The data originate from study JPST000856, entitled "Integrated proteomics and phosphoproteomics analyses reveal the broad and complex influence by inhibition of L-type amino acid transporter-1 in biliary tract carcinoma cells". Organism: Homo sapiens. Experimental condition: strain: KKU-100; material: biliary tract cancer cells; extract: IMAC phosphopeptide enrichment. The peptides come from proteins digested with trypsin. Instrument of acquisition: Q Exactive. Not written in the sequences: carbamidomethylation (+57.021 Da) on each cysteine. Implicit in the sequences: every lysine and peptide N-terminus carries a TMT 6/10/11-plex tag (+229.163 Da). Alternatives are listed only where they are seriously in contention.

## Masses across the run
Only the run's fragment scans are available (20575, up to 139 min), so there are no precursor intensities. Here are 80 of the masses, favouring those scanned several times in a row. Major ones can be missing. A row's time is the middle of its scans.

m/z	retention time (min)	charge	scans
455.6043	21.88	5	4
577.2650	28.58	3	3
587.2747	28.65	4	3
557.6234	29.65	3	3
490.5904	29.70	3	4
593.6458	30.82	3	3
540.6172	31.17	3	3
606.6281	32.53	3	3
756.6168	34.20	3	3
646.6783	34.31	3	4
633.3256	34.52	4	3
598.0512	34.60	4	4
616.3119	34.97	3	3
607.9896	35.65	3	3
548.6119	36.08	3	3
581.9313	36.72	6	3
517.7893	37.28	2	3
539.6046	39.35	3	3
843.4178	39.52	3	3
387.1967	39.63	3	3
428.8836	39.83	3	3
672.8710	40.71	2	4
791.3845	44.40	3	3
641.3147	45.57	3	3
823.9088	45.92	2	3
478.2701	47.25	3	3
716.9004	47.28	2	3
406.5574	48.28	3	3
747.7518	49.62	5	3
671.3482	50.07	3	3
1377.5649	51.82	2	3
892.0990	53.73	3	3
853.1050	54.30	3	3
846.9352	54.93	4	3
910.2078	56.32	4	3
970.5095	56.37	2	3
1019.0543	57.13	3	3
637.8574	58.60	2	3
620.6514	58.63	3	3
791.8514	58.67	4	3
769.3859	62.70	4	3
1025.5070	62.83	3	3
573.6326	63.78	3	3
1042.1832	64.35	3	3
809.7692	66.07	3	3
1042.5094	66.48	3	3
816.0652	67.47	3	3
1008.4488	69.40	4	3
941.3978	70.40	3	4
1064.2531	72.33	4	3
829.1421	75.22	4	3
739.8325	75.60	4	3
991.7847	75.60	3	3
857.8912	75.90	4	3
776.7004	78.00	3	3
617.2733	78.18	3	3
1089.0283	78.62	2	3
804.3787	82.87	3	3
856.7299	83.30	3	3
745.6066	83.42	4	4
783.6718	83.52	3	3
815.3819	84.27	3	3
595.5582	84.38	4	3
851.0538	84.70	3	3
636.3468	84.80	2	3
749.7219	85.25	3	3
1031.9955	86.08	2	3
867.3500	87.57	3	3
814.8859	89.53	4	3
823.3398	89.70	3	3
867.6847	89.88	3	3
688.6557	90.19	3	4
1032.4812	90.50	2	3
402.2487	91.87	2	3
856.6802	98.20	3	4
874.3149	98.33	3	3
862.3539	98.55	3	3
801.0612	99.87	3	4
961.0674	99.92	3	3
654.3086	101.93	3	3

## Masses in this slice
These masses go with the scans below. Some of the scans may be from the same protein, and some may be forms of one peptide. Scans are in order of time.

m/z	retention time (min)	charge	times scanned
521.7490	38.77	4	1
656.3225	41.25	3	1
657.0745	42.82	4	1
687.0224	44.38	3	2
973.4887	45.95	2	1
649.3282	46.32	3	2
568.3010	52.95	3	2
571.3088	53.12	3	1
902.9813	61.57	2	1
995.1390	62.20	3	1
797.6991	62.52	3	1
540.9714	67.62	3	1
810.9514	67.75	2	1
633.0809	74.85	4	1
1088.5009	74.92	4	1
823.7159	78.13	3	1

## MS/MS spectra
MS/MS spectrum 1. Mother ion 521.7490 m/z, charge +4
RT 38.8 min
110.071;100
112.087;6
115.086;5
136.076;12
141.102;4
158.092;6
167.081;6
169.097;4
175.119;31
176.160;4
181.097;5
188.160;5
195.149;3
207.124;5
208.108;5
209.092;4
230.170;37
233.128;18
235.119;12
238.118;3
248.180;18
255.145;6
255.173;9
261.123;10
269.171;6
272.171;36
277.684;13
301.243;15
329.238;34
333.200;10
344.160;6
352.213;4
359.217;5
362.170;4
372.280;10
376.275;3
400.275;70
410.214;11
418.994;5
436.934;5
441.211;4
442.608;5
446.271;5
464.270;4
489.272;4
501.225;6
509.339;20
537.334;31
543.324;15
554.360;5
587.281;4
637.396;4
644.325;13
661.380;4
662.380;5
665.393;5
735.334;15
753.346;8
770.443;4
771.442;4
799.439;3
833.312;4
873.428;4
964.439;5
Marked peaks: {"imm. H": 110.071, "imm. R-NH3": 112.087, "imm. Y": 136.076, "y1-NH3": 158.092, "y1": 175.119, "internal PH-CO": 207.124, "cleaved tag": 230.170, "internal PY-CO": 233.128, "internal PH": 235.119, "y2-NH3": 255.145, "internal PY": 261.123, "b3 2+": 269.171, "y2": 272.171, "a1": 301.243, "b1": 329.238, "b4 2+": 333.200, "internal PYT-H2O": 344.160, "internal PYT": 362.170, "a2": 372.280, "b2": 400.275, "y4-H3PO4": 501.225, "a3": 509.339, "b3": 537.334, "internal PPYTQ": 587.281, "a4": 637.396, "b4": 665.393, "y6-H3PO4": 735.334, "y6": 833.312, "y8-H3PO4": 964.439}
Best hit: VAHQPPYTQPHCS(+79.97)PR
How sure: secure, 99%
From: Erbin (ERBIN, Q96RT1)

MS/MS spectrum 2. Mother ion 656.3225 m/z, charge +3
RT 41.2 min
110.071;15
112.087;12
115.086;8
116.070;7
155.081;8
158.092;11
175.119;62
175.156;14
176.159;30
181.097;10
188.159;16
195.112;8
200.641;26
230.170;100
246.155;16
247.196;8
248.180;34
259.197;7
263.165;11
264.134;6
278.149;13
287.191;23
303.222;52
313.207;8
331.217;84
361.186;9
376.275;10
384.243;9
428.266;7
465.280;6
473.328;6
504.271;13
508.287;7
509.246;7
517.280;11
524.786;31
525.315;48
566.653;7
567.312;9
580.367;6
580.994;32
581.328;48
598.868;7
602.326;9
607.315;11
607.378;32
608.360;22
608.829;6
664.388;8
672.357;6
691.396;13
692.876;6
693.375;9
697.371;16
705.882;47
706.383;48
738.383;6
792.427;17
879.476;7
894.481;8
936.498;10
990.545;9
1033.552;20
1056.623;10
Marked peaks: {"imm. R-NH3": 112.087, "y1-NH3": 158.092, "y1": 175.119, "cleaved tag": 230.170, "y2": 246.155, "a1": 303.222, "b1": 331.217, "b2": 428.266, "b4-CH4SO": 608.360, "b4": 672.357}
Best hit: TPPM(+15.99)M(+15.99)PGS(+79.97)QRPLSAR
How sure: favoured, 75%
Alternatives: TPPM(+15.99)M(+15.99)PGSQRPLS(+79.97)AR [outside chance, 10%]
The fragments leave the site open.
From: Erbin (ERBIN, Q96RT1)

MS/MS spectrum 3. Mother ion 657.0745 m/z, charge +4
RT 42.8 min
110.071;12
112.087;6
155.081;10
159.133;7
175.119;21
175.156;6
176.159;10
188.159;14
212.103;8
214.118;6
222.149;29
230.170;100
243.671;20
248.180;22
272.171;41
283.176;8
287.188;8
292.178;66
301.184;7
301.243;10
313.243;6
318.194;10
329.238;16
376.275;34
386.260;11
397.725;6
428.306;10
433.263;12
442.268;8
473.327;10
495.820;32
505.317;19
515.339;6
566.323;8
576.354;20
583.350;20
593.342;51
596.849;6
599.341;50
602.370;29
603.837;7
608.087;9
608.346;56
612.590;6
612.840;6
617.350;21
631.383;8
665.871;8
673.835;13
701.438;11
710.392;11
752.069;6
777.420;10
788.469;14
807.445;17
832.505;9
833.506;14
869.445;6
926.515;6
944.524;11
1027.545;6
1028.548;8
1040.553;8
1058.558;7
Marked peaks: {"imm. R-NH3": 112.087, "internal PGG": 212.103, "internal GGV": 214.118, "b2 2+": 222.149, "cleaved tag": 230.170, "b1": 287.188, "b4-H3PO4 2+": 292.178, "y1": 376.275, "b7-H3PO4 2+": 397.725, "y5 2+": 495.820, "y2": 505.317, "y3": 576.354, "b4-H3PO4": 583.350, "y7 2+": 596.849}
Best hit: GRAS(+79.97)PGGVS(+79.97)TSSSDGKAEK
How sure: outside chance, 25%
Alternatives: GRAS(+79.97)PGGVST(+79.97)SSSDGKAEK [outside chance, 20%]; GRAS(+79.97)PGGVSTSS(+79.97)SDGKAEK [outside chance, 20%]; GRAS(+79.97)PGGVSTS(+79.97)SSDGKAEK [outside chance, 15%]
The fragments leave the site open.
From: Atrophin-1 (ATN1, P54259)

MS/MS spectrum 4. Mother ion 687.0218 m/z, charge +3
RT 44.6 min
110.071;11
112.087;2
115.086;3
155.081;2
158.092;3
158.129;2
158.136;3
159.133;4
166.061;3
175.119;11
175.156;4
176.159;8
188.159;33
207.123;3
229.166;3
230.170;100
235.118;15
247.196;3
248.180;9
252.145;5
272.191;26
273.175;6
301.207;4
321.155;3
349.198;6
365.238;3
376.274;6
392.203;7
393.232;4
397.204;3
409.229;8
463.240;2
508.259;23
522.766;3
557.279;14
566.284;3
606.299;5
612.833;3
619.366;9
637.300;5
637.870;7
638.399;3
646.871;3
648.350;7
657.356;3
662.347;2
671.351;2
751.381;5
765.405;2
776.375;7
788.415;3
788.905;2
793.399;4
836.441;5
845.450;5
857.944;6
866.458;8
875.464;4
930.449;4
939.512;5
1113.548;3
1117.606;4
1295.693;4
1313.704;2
Marked peaks: no ion series assigned
Best hit: unassigned

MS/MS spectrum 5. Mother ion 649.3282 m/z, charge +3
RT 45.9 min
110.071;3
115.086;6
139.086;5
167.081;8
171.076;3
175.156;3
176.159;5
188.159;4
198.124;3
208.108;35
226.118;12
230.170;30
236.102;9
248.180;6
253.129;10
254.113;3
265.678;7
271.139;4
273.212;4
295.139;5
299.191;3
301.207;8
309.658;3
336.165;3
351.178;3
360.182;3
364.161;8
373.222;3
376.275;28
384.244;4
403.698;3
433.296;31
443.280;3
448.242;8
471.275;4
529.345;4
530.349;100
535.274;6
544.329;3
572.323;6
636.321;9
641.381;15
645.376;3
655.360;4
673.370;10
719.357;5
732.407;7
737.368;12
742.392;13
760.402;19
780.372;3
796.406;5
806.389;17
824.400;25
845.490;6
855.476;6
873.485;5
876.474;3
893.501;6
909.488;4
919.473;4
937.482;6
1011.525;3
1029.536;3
Marked peaks: {"internal PQ-CO": 198.124, "internal PQ": 226.118, "cleaved tag": 230.170, "y3 2+": 265.678, "a1": 273.212, "b1": 301.207, "y1": 376.275, "b2-CH4SO": 384.244, "y2": 433.296, "b2": 448.242, "b3-CH4SO": 471.275, "y3": 530.349, "b3": 535.274, "b4-CH4SO": 572.323, "b4": 636.321, "y4-NH3": 641.381, "b5-CH4SO": 673.370, "b5-H2O": 719.357, "b5": 737.368, "b6-CH4SO": 760.402, "a6": 796.406, "b6-H2O": 806.389, "b6": 824.400, "b7-CH4SO": 873.485, "a7": 909.488, "b7-H2O": 919.473, "b7": 937.482}
Best hit: AM(+15.99)STTSISS(+79.97)PQPGK
How sure: favoured, 75%
Alternatives: AM(+15.99)STTSIS(+79.97)SPQPGK [outside chance, 25%]
The fragments leave the site open.
From: Drebrin-like protein (DBNL, Q9UJU6)

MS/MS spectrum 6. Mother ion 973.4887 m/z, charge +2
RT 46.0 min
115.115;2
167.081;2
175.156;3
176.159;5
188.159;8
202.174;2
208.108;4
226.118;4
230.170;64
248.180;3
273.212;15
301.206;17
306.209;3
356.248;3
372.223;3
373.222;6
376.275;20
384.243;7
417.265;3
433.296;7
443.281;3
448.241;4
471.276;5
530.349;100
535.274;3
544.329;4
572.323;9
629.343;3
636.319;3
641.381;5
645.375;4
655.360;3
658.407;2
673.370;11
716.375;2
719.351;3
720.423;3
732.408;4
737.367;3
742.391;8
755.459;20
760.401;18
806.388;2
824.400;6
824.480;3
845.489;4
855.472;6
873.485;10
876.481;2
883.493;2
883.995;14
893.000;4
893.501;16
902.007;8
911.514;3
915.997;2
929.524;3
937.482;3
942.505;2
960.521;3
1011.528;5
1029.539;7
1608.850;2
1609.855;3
Marked peaks: {"internal PQ": 226.118, "cleaved tag": 230.170, "a1": 273.212, "b1": 301.206, "y1": 376.275, "b2-CH4SO": 384.243, "y2": 433.296, "b2": 448.241, "b3-CH4SO": 471.276, "y3": 530.349, "b3": 535.274, "b4-CH4SO": 572.323, "b4": 636.319, "y4-NH3": 641.381, "y4": 658.407, "b5-CH4SO": 673.370, "b5-H2O": 719.351, "b5": 737.367, "y5": 755.459, "b6-CH4SO": 760.401, "b6-H2O": 806.388, "b6": 824.400, "y6-H3PO4": 824.480, "b7-CH4SO": 873.485, "y7-H3PO4": 911.514, "b7": 937.482, "b8-CH4SO": 960.521}
Best hit: AM(+15.99)STTSISS(+79.97)PQPGK
How sure: favoured, 80%
Alternatives: AM(+15.99)STTSIS(+79.97)SPQPGK [outside chance, 15%]
The fragments leave the site open.
From: Drebrin-like protein (DBNL, Q9UJU6)

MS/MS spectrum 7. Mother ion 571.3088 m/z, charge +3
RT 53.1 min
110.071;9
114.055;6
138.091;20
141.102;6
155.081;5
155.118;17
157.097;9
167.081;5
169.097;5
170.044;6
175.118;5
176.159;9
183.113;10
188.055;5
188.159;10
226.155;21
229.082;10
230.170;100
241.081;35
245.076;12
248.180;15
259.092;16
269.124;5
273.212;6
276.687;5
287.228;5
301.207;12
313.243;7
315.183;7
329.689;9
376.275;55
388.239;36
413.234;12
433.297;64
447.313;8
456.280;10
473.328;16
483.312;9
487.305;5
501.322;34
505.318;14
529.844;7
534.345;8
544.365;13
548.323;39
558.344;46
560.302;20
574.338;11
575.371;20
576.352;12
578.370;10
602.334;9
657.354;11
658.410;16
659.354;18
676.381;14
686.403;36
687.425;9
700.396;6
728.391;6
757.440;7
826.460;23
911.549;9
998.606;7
Marked peaks: {"cleaved tag": 230.170, "a1": 273.212, "b1": 301.207, "y4-NH3 2+": 329.689, "y1": 376.275, "b2": 388.239, "y2": 433.297, "a3": 473.328, "b3-H2O": 483.312, "b3": 501.322, "b4": 558.344, "a5": 658.410, "b5": 686.403, "b6": 757.440, "b7-H3PO4": 826.460}
Best hit: ASLGQAS(+79.97)IQNGK
How sure: secure, 99%
From: Serine/threonine-protein kinase MARK2 (MARK2, Q7KZI7)

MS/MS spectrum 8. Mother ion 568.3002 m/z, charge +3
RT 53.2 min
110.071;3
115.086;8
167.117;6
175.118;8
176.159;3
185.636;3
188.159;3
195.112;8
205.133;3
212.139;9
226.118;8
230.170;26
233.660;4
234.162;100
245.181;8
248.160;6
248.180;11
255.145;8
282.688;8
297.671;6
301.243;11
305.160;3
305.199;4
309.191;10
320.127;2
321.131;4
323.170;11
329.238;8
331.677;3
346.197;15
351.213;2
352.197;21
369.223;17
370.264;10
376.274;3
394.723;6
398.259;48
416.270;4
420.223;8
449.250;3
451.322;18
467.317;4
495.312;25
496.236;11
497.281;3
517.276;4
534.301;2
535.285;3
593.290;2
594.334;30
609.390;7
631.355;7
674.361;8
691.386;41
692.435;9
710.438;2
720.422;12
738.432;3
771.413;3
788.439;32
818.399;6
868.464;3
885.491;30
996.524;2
Marked peaks: {"internal PP-CO": 167.117, "y1": 175.118, "internal PP": 195.112, "internal PQ": 226.118, "cleaved tag": 230.170, "y2-NH3": 255.145, "y5 2+": 297.671, "a1": 301.243, "internal PPQ": 323.170, "b1": 329.238, "y6 2+": 346.197, "y3-H2O": 351.213, "y3-NH3": 352.197, "y3": 369.223, "y7 2+": 394.723, "b2-H3PO4": 398.259, "internal PPQP": 420.223, "b3-H3PO4": 495.312, "b2": 496.236, "y4": 497.281, "internal PPQPP": 517.276, "b3": 593.290, "y5": 594.334, "y6-NH3": 674.361, "y6": 691.386, "b5-H3PO4": 720.422, "y7-NH3": 771.413, "y7": 788.439, "b5": 818.399, "y8-NH3": 868.464, "y8": 885.491, "y9-NH3": 996.524}
Best hit: VS(+79.97)PPQPPPPQPPR
How sure: secure, 99%
From: Isoform 5 of Splicing factor 1 (SF1, Q15637-5)

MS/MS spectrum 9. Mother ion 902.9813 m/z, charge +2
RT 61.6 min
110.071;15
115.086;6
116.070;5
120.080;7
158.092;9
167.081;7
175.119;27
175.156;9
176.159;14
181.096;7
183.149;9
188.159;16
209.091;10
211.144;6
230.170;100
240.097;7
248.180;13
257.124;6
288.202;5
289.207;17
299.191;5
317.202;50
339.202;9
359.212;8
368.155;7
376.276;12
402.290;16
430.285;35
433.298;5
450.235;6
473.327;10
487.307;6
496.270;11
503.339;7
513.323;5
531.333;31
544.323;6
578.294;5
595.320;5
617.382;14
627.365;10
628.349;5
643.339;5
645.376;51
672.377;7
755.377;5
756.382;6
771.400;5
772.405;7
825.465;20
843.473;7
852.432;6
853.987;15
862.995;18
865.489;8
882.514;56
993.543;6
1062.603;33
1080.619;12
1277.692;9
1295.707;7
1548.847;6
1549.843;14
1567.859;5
Marked peaks: {"y1-NH3": 158.092, "y1": 175.119, "internal PI-CO": 183.149, "internal PI": 211.144, "cleaved tag": 230.170, "internal QQ": 257.124, "y2": 288.202, "a1": 289.207, "b1": 317.202, "internal PIQ": 339.202, "a2": 402.290, "b2": 430.285, "a3": 503.339, "b3-H2O": 513.323, "b3": 531.333, "y4": 544.323, "internal PIQQQ": 595.320, "a4": 617.382, "b4-H2O": 627.365, "b4-NH3": 628.349, "b4": 645.376, "y5": 672.377, "b6-H3PO4": 825.465, "precursor-H3PO4 2+": 853.987, "y7-NH3": 865.489, "y7": 882.514, "y9-H3PO4": 1062.603, "y11-H3PO4": 1277.692}
Best hit: SLTNPT(+79.97)PIQQQLR
How sure: secure, 99%
From: Isoform 2 of Ras GTPase-activating protein nGAP (RASAL2, Q9UJF2-2) (or a close relative)

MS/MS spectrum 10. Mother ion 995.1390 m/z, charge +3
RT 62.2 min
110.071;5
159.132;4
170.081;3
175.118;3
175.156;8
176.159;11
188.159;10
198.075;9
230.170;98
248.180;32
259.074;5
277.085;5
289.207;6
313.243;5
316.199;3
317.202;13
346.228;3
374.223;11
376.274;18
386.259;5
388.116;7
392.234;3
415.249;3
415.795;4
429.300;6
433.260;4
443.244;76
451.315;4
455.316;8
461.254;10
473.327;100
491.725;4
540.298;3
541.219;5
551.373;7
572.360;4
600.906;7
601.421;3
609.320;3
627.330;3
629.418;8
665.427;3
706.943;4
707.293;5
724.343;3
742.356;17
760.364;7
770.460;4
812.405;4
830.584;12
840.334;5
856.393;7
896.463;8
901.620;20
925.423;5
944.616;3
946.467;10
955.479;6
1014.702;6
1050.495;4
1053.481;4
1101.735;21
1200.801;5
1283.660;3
Marked peaks: {"cleaved tag": 230.170, "internal EM(+15.99)-H2O": 259.074, "internal EM(+15.99)": 277.085, "a1": 289.207, "b1": 317.202, "a2": 346.228, "b2": 374.223, "y1": 376.274, "y3 2+": 415.795, "internal AK": 429.300, "b3-H3PO4": 443.244, "y4 2+": 451.315, "y2-H2O": 455.316, "y2": 473.327, "b4-H3PO4": 540.298, "b3": 541.219, "y6 2+": 551.373, "y7 2+": 600.906, "b5-H3PO4": 627.330, "internal SLAK": 629.418, "y8 2+": 665.427, "b5-H2O": 707.293, "b6-H3PO4": 742.356, "y3": 830.584, "b6": 840.334, "b7-H3PO4": 856.393, "y4": 901.620, "y5": 1014.702, "y6": 1101.735, "y7": 1200.801}
Best hit: SGS(+79.97)PSDNS(+79.97)GAEEM(+15.99)EVSLAKPK
How sure: secure, 98%
From: RAC-alpha serine/threonine-protein kinase (AKT1, P31749)

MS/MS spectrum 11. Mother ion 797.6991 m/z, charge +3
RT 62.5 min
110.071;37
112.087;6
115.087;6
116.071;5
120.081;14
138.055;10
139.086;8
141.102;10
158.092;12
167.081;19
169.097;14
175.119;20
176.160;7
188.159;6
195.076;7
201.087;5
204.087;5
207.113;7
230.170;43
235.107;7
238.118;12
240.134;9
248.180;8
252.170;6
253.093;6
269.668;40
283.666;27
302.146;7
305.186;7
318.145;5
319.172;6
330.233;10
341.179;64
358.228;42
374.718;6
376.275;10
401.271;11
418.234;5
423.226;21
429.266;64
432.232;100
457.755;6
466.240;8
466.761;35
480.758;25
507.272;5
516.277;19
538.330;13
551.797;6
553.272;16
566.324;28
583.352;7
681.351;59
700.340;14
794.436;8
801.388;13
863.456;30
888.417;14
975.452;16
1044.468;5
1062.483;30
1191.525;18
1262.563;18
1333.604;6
Marked peaks: {"imm. H": 110.071, "imm. R-NH3": 112.087, "imm. F": 120.081, "internal PA-CO": 141.102, "y1-NH3": 158.092, "internal PA": 169.097, "y1": 175.119, "internal AE": 201.087, "internal FS-CO": 207.113, "cleaved tag": 230.170, "internal FS": 235.107, "internal PAA": 240.134, "internal HD": 253.093, "b3 2+": 283.666, "y3-NH3": 302.146, "y3": 319.172, "a1": 330.233, "b4 2+": 341.179, "b1": 358.228, "a2": 401.271, "b2": 429.266, "b6-H3PO4 2+": 432.232, "y4": 466.240, "b7-H3PO4 2+": 480.758, "b8-H3PO4 2+": 516.277, "a3": 538.330, "b9-H3PO4 2+": 551.797, "y5": 553.272, "b3": 566.324, "b4": 681.351, "y6": 700.340, "b5": 794.436, "y7": 801.388, "b6-H3PO4": 863.456, "y8": 888.417, "y9": 975.452, "y10-H2O": 1044.468, "y10": 1062.483, "y11": 1191.525, "y12": 1262.563, "y13": 1333.604}
Best hit: QAHDLS(+79.97)PAAESSSTFSFSGR
How sure: secure, 99%
From: Supervillin (SVIL, O95425)

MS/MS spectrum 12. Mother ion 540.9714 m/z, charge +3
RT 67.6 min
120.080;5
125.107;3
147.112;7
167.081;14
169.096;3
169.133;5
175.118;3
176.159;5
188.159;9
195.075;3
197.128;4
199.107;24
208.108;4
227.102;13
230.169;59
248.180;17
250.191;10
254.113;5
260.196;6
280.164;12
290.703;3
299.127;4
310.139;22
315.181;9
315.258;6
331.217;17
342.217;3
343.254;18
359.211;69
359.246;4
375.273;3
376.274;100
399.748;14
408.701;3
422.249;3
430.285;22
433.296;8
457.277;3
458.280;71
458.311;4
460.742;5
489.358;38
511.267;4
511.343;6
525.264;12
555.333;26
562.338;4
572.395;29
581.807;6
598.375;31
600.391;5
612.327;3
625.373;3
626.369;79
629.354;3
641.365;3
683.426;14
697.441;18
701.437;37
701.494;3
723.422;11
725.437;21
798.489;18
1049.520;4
Marked peaks: {"internal PA": 169.096, "internal VP-CO": 169.133, "internal VP": 197.128, "internal PE-CO": 199.107, "internal PE": 227.102, "cleaved tag": 230.169, "a1": 331.217, "b1": 359.211, "y1-NH3": 359.246, "y1": 376.274, "y5-H3PO4 2+": 399.748, "a2": 430.285, "b2": 458.280, "y2": 489.358, "b3": 555.333, "y3-H3PO4": 572.395, "a4": 598.375, "b4": 626.369, "a5": 697.441, "y4-H3PO4": 701.437, "b5": 725.437, "y5-H3PO4": 798.489}
Best hit: EVPAVPET(+79.97)LK
How sure: secure, 99%
From: Large ribosomal subunit protein uL30 (RPL7, P18124)

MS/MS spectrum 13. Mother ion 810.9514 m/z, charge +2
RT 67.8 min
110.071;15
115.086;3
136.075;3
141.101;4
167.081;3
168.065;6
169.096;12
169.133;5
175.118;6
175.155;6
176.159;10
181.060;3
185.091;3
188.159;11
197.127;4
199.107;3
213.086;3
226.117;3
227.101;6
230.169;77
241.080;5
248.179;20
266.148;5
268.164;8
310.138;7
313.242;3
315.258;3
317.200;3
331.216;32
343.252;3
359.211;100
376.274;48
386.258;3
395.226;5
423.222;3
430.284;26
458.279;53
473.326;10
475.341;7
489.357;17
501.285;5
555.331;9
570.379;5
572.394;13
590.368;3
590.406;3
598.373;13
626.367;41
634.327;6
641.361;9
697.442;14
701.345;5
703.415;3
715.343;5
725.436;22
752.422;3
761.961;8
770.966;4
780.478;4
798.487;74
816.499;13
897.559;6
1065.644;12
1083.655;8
The same neutral mass as scan 12, at another charge and at about the same time. Recurring here: that scan's b1, b2, b3, b4, b5, y1 and y2.
Marked peaks: {"internal PA-CO": 141.101, "internal PA": 169.096, "internal VP-CO": 169.133, "internal VP": 197.127, "internal PE-CO": 199.107, "internal PE": 227.101, "cleaved tag": 230.169, "internal VPA": 268.164, "a1": 331.216, "b1": 359.211, "y1": 376.274, "a2": 430.284, "b2": 458.279, "y2": 489.357, "b3": 555.331, "y3-H3PO4": 572.394, "a4": 598.373, "b4": 626.367, "a5": 697.442, "b5": 725.436, "precursor-H3PO4 2+": 761.961, "y5-H3PO4": 798.487, "y6-H3PO4": 897.559, "y8-H3PO4": 1065.644}
Best hit: EVPAVPET(+79.97)LK
How sure: secure, 99%
From: Large ribosomal subunit protein uL30 (RPL7, P18124)

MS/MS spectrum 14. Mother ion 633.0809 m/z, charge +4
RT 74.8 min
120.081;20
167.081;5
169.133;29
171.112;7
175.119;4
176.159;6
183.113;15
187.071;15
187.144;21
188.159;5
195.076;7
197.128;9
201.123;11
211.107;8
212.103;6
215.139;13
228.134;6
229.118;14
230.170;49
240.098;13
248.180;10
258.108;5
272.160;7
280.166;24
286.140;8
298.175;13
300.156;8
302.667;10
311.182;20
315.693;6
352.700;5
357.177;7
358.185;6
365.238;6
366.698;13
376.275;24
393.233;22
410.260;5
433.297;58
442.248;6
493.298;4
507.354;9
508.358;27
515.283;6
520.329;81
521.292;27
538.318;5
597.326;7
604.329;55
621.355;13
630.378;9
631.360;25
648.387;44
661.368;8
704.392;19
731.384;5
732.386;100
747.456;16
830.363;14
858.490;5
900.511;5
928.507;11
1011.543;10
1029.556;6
Marked peaks: {"internal PV-CO": 169.133, "internal LG": 171.112, "internal VT-H2O": 183.113, "internal GE": 187.071, "internal TL-CO": 187.144, "internal PV": 197.128, "internal VT": 201.123, "internal EV-H2O": 211.107, "internal TL": 215.139, "internal QV": 228.134, "internal EV": 229.118, "cleaved tag": 230.170, "internal EQ-H2O": 240.098, "internal EQ": 258.108, "internal TLG": 272.160, "internal PVT-H2O": 280.166, "internal GEV": 286.140, "internal PVT": 298.175, "internal LGE": 300.156, "y4-H2O 2+": 315.693, "internal VEQ": 357.177, "a1": 365.238, "y1": 376.275, "b1": 393.233, "y2": 433.297, "a2": 493.298, "y3": 520.329, "b2": 521.292, "internal PVTLGE": 597.326, "b3-H3PO4": 604.329, "y4-H2O": 630.378, "y4-NH3": 631.360, "y4": 648.387, "b4-H3PO4": 732.386, "y5": 747.456, "b4": 830.363, "y6-NH3": 858.490, "b6-H3PO4": 928.507, "b7-H3PO4": 1029.556}
Best hit: YQT(+79.97)QPVTLGEVEQVQSGK
How sure: secure, 99%
From: Supervillin (SVIL, O95425)

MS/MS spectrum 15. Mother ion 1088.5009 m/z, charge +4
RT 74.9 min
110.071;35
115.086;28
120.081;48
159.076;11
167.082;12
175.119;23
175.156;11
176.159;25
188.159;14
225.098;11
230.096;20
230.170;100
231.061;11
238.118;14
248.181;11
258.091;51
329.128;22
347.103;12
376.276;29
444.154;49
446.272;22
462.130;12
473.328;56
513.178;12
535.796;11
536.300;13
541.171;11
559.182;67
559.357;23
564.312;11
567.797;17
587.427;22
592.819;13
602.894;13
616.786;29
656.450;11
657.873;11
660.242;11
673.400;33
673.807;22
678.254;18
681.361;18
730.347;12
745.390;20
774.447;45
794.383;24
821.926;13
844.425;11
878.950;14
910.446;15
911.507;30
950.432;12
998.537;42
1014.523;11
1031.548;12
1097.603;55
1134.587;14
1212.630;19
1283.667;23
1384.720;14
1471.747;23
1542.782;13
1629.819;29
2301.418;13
Marked peaks: {"imm. H": 110.071, "imm. F": 120.081, "internal SA": 159.076, "y1": 175.119, "internal SH": 225.098, "internal PC-CO": 230.096, "cleaved tag": 230.170, "internal DD": 231.061, "internal PC": 258.091, "internal PCA": 329.128, "internal CAD": 347.103, "internal PCAD": 444.154, "y4": 446.272, "internal CADD": 462.130, "internal PCADD": 559.182, "y5": 559.357, "b6-H3PO4 2+": 567.797, "b1": 587.427, "b6 2+": 616.786, "b2-H3PO4": 656.450, "y6": 673.400, "b8 2+": 673.807, "b9-H3PO4 2+": 681.361, "b9 2+": 730.347, "b10-H3PO4 2+": 745.390, "y7": 774.447, "b10 2+": 794.383, "b13-H3PO4 2+": 910.446, "y8": 911.507, "b13-H2O 2+": 950.432, "y9": 998.537, "y10": 1097.603, "b6-H3PO4": 1134.587, "y11": 1212.630, "y12": 1283.667, "y13": 1384.720, "y14": 1471.747, "y15": 1542.782, "y16": 1629.819}
Best hit: KS(+79.97)M(+15.99)SEDGGLQESNPCADDFVSASTADVSHTNLGTIR
How sure: uncertain, 60%
Alternatives: KSM(+15.99)S(+79.97)EDGGLQESNPCADDFVSASTADVSHTNLGTIR [outside chance, 35%]
The fragments leave the site open.
From: Late secretory pathway protein AVL9 homolog (AVL9, Q8NBF6)

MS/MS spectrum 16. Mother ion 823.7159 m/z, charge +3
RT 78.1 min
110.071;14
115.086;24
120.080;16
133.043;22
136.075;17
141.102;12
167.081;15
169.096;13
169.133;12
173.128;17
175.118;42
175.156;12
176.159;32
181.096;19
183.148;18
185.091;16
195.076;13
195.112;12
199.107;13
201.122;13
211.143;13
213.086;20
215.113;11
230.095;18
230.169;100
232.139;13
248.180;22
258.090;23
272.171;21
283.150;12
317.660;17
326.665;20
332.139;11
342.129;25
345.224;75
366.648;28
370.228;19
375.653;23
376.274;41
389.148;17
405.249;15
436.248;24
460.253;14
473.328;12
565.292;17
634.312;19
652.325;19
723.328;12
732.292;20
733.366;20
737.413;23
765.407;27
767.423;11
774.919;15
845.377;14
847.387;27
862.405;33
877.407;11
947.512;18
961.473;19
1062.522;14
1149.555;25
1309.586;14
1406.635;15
Marked peaks: {"imm. H": 110.071, "imm. C(cam)": 133.043, "y1": 175.118, "y2-NH3": 215.113, "cleaved tag": 230.169, "y2": 232.139, "b3-H3PO4 2+": 283.150, "b4-H3PO4 2+": 326.665, "b3 2+": 332.139, "y3": 345.224, "b4-H2O 2+": 366.648, "b4 2+": 375.653, "internal VEC": 389.148, "b2-H3PO4": 436.248, "y4": 460.253, "b3-H3PO4": 565.292, "b4-H3PO4": 652.325, "b4-H2O": 732.292, "y6": 733.366, "b5-H3PO4": 765.407, "b5-H2O": 845.377, "y7": 862.405, "y8": 961.473, "y9": 1062.522, "y10": 1149.555, "y11": 1309.586, "y12": 1406.635}
Best hit: S(+79.97)HESLLSPCSTVECLDLGR
How sure: secure, 99%
From: Isoform 2 of Ras GTPase-activating protein nGAP (RASAL2, Q9UJF2-2) (or a close relative)

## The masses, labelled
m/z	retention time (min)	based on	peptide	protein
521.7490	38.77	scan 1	VAHQPPYTQPHCS(+79.97)PR	ERBIN
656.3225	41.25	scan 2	TPPM(+15.99)M(+15.99)PGS(+79.97)QRPLSAR (site uncertain)	ERBIN
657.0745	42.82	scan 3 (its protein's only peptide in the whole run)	GRAS(+79.97)PGGVS(+79.97)TSSSDGKAEK (site uncertain)	ATN1 (rests on one peptide)
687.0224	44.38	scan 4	unlabelled	-
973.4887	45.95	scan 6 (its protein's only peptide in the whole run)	AM(+15.99)STTSISS(+79.97)PQPGK (site uncertain)	DBNL (rests on one peptide)
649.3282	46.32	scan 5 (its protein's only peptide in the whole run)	AM(+15.99)STTSISS(+79.97)PQPGK (site uncertain)	DBNL (rests on one peptide)
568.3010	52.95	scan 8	VS(+79.97)PPQPPPPQPPR	SF1
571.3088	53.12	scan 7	ASLGQAS(+79.97)IQNGK	MARK2
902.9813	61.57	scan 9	SLTNPT(+79.97)PIQQQLR	RASAL2 (or a close relative)
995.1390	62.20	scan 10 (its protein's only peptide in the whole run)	SGS(+79.97)PSDNS(+79.97)GAEEM(+15.99)EVSLAKPK	AKT1 (rests on one peptide)
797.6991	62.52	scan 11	QAHDLS(+79.97)PAAESSSTFSFSGR	SVIL
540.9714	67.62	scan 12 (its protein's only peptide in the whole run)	EVPAVPET(+79.97)LK	RPL7 (rests on one peptide)
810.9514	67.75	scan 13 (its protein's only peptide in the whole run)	EVPAVPET(+79.97)LK	RPL7 (rests on one peptide)
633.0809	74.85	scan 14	YQT(+79.97)QPVTLGEVEQVQSGK	SVIL
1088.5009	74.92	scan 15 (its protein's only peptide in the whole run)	KS(+79.97)M(+15.99)SEDGGLQESNPCADDFVSASTADVSHTNLGTIR (site uncertain)	AVL9 (rests on one peptide)
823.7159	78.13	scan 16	S(+79.97)HESLLSPCSTVECLDLGR	RASAL2 (or a close relative)

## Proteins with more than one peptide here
- Scans 1 and 2: 2 peptides of Erbin (ERBIN, Q96RT1). These scans cover residues 1116-1130 and 1298-1312 of its 1412 residues.
- Scans 9 and 16: 2 peptides of Isoform 2 of Ras GTPase-activating protein nGAP (RASAL2, Q9UJF2-2). These scans cover residues 237-255 and 756-768 of its 1280 residues. Each could also come from a close relative.
- Scans 11 and 14: 2 peptides of Supervillin (SVIL, O95425). These scans cover residues 216-235 and 850-867 of its 2214 residues.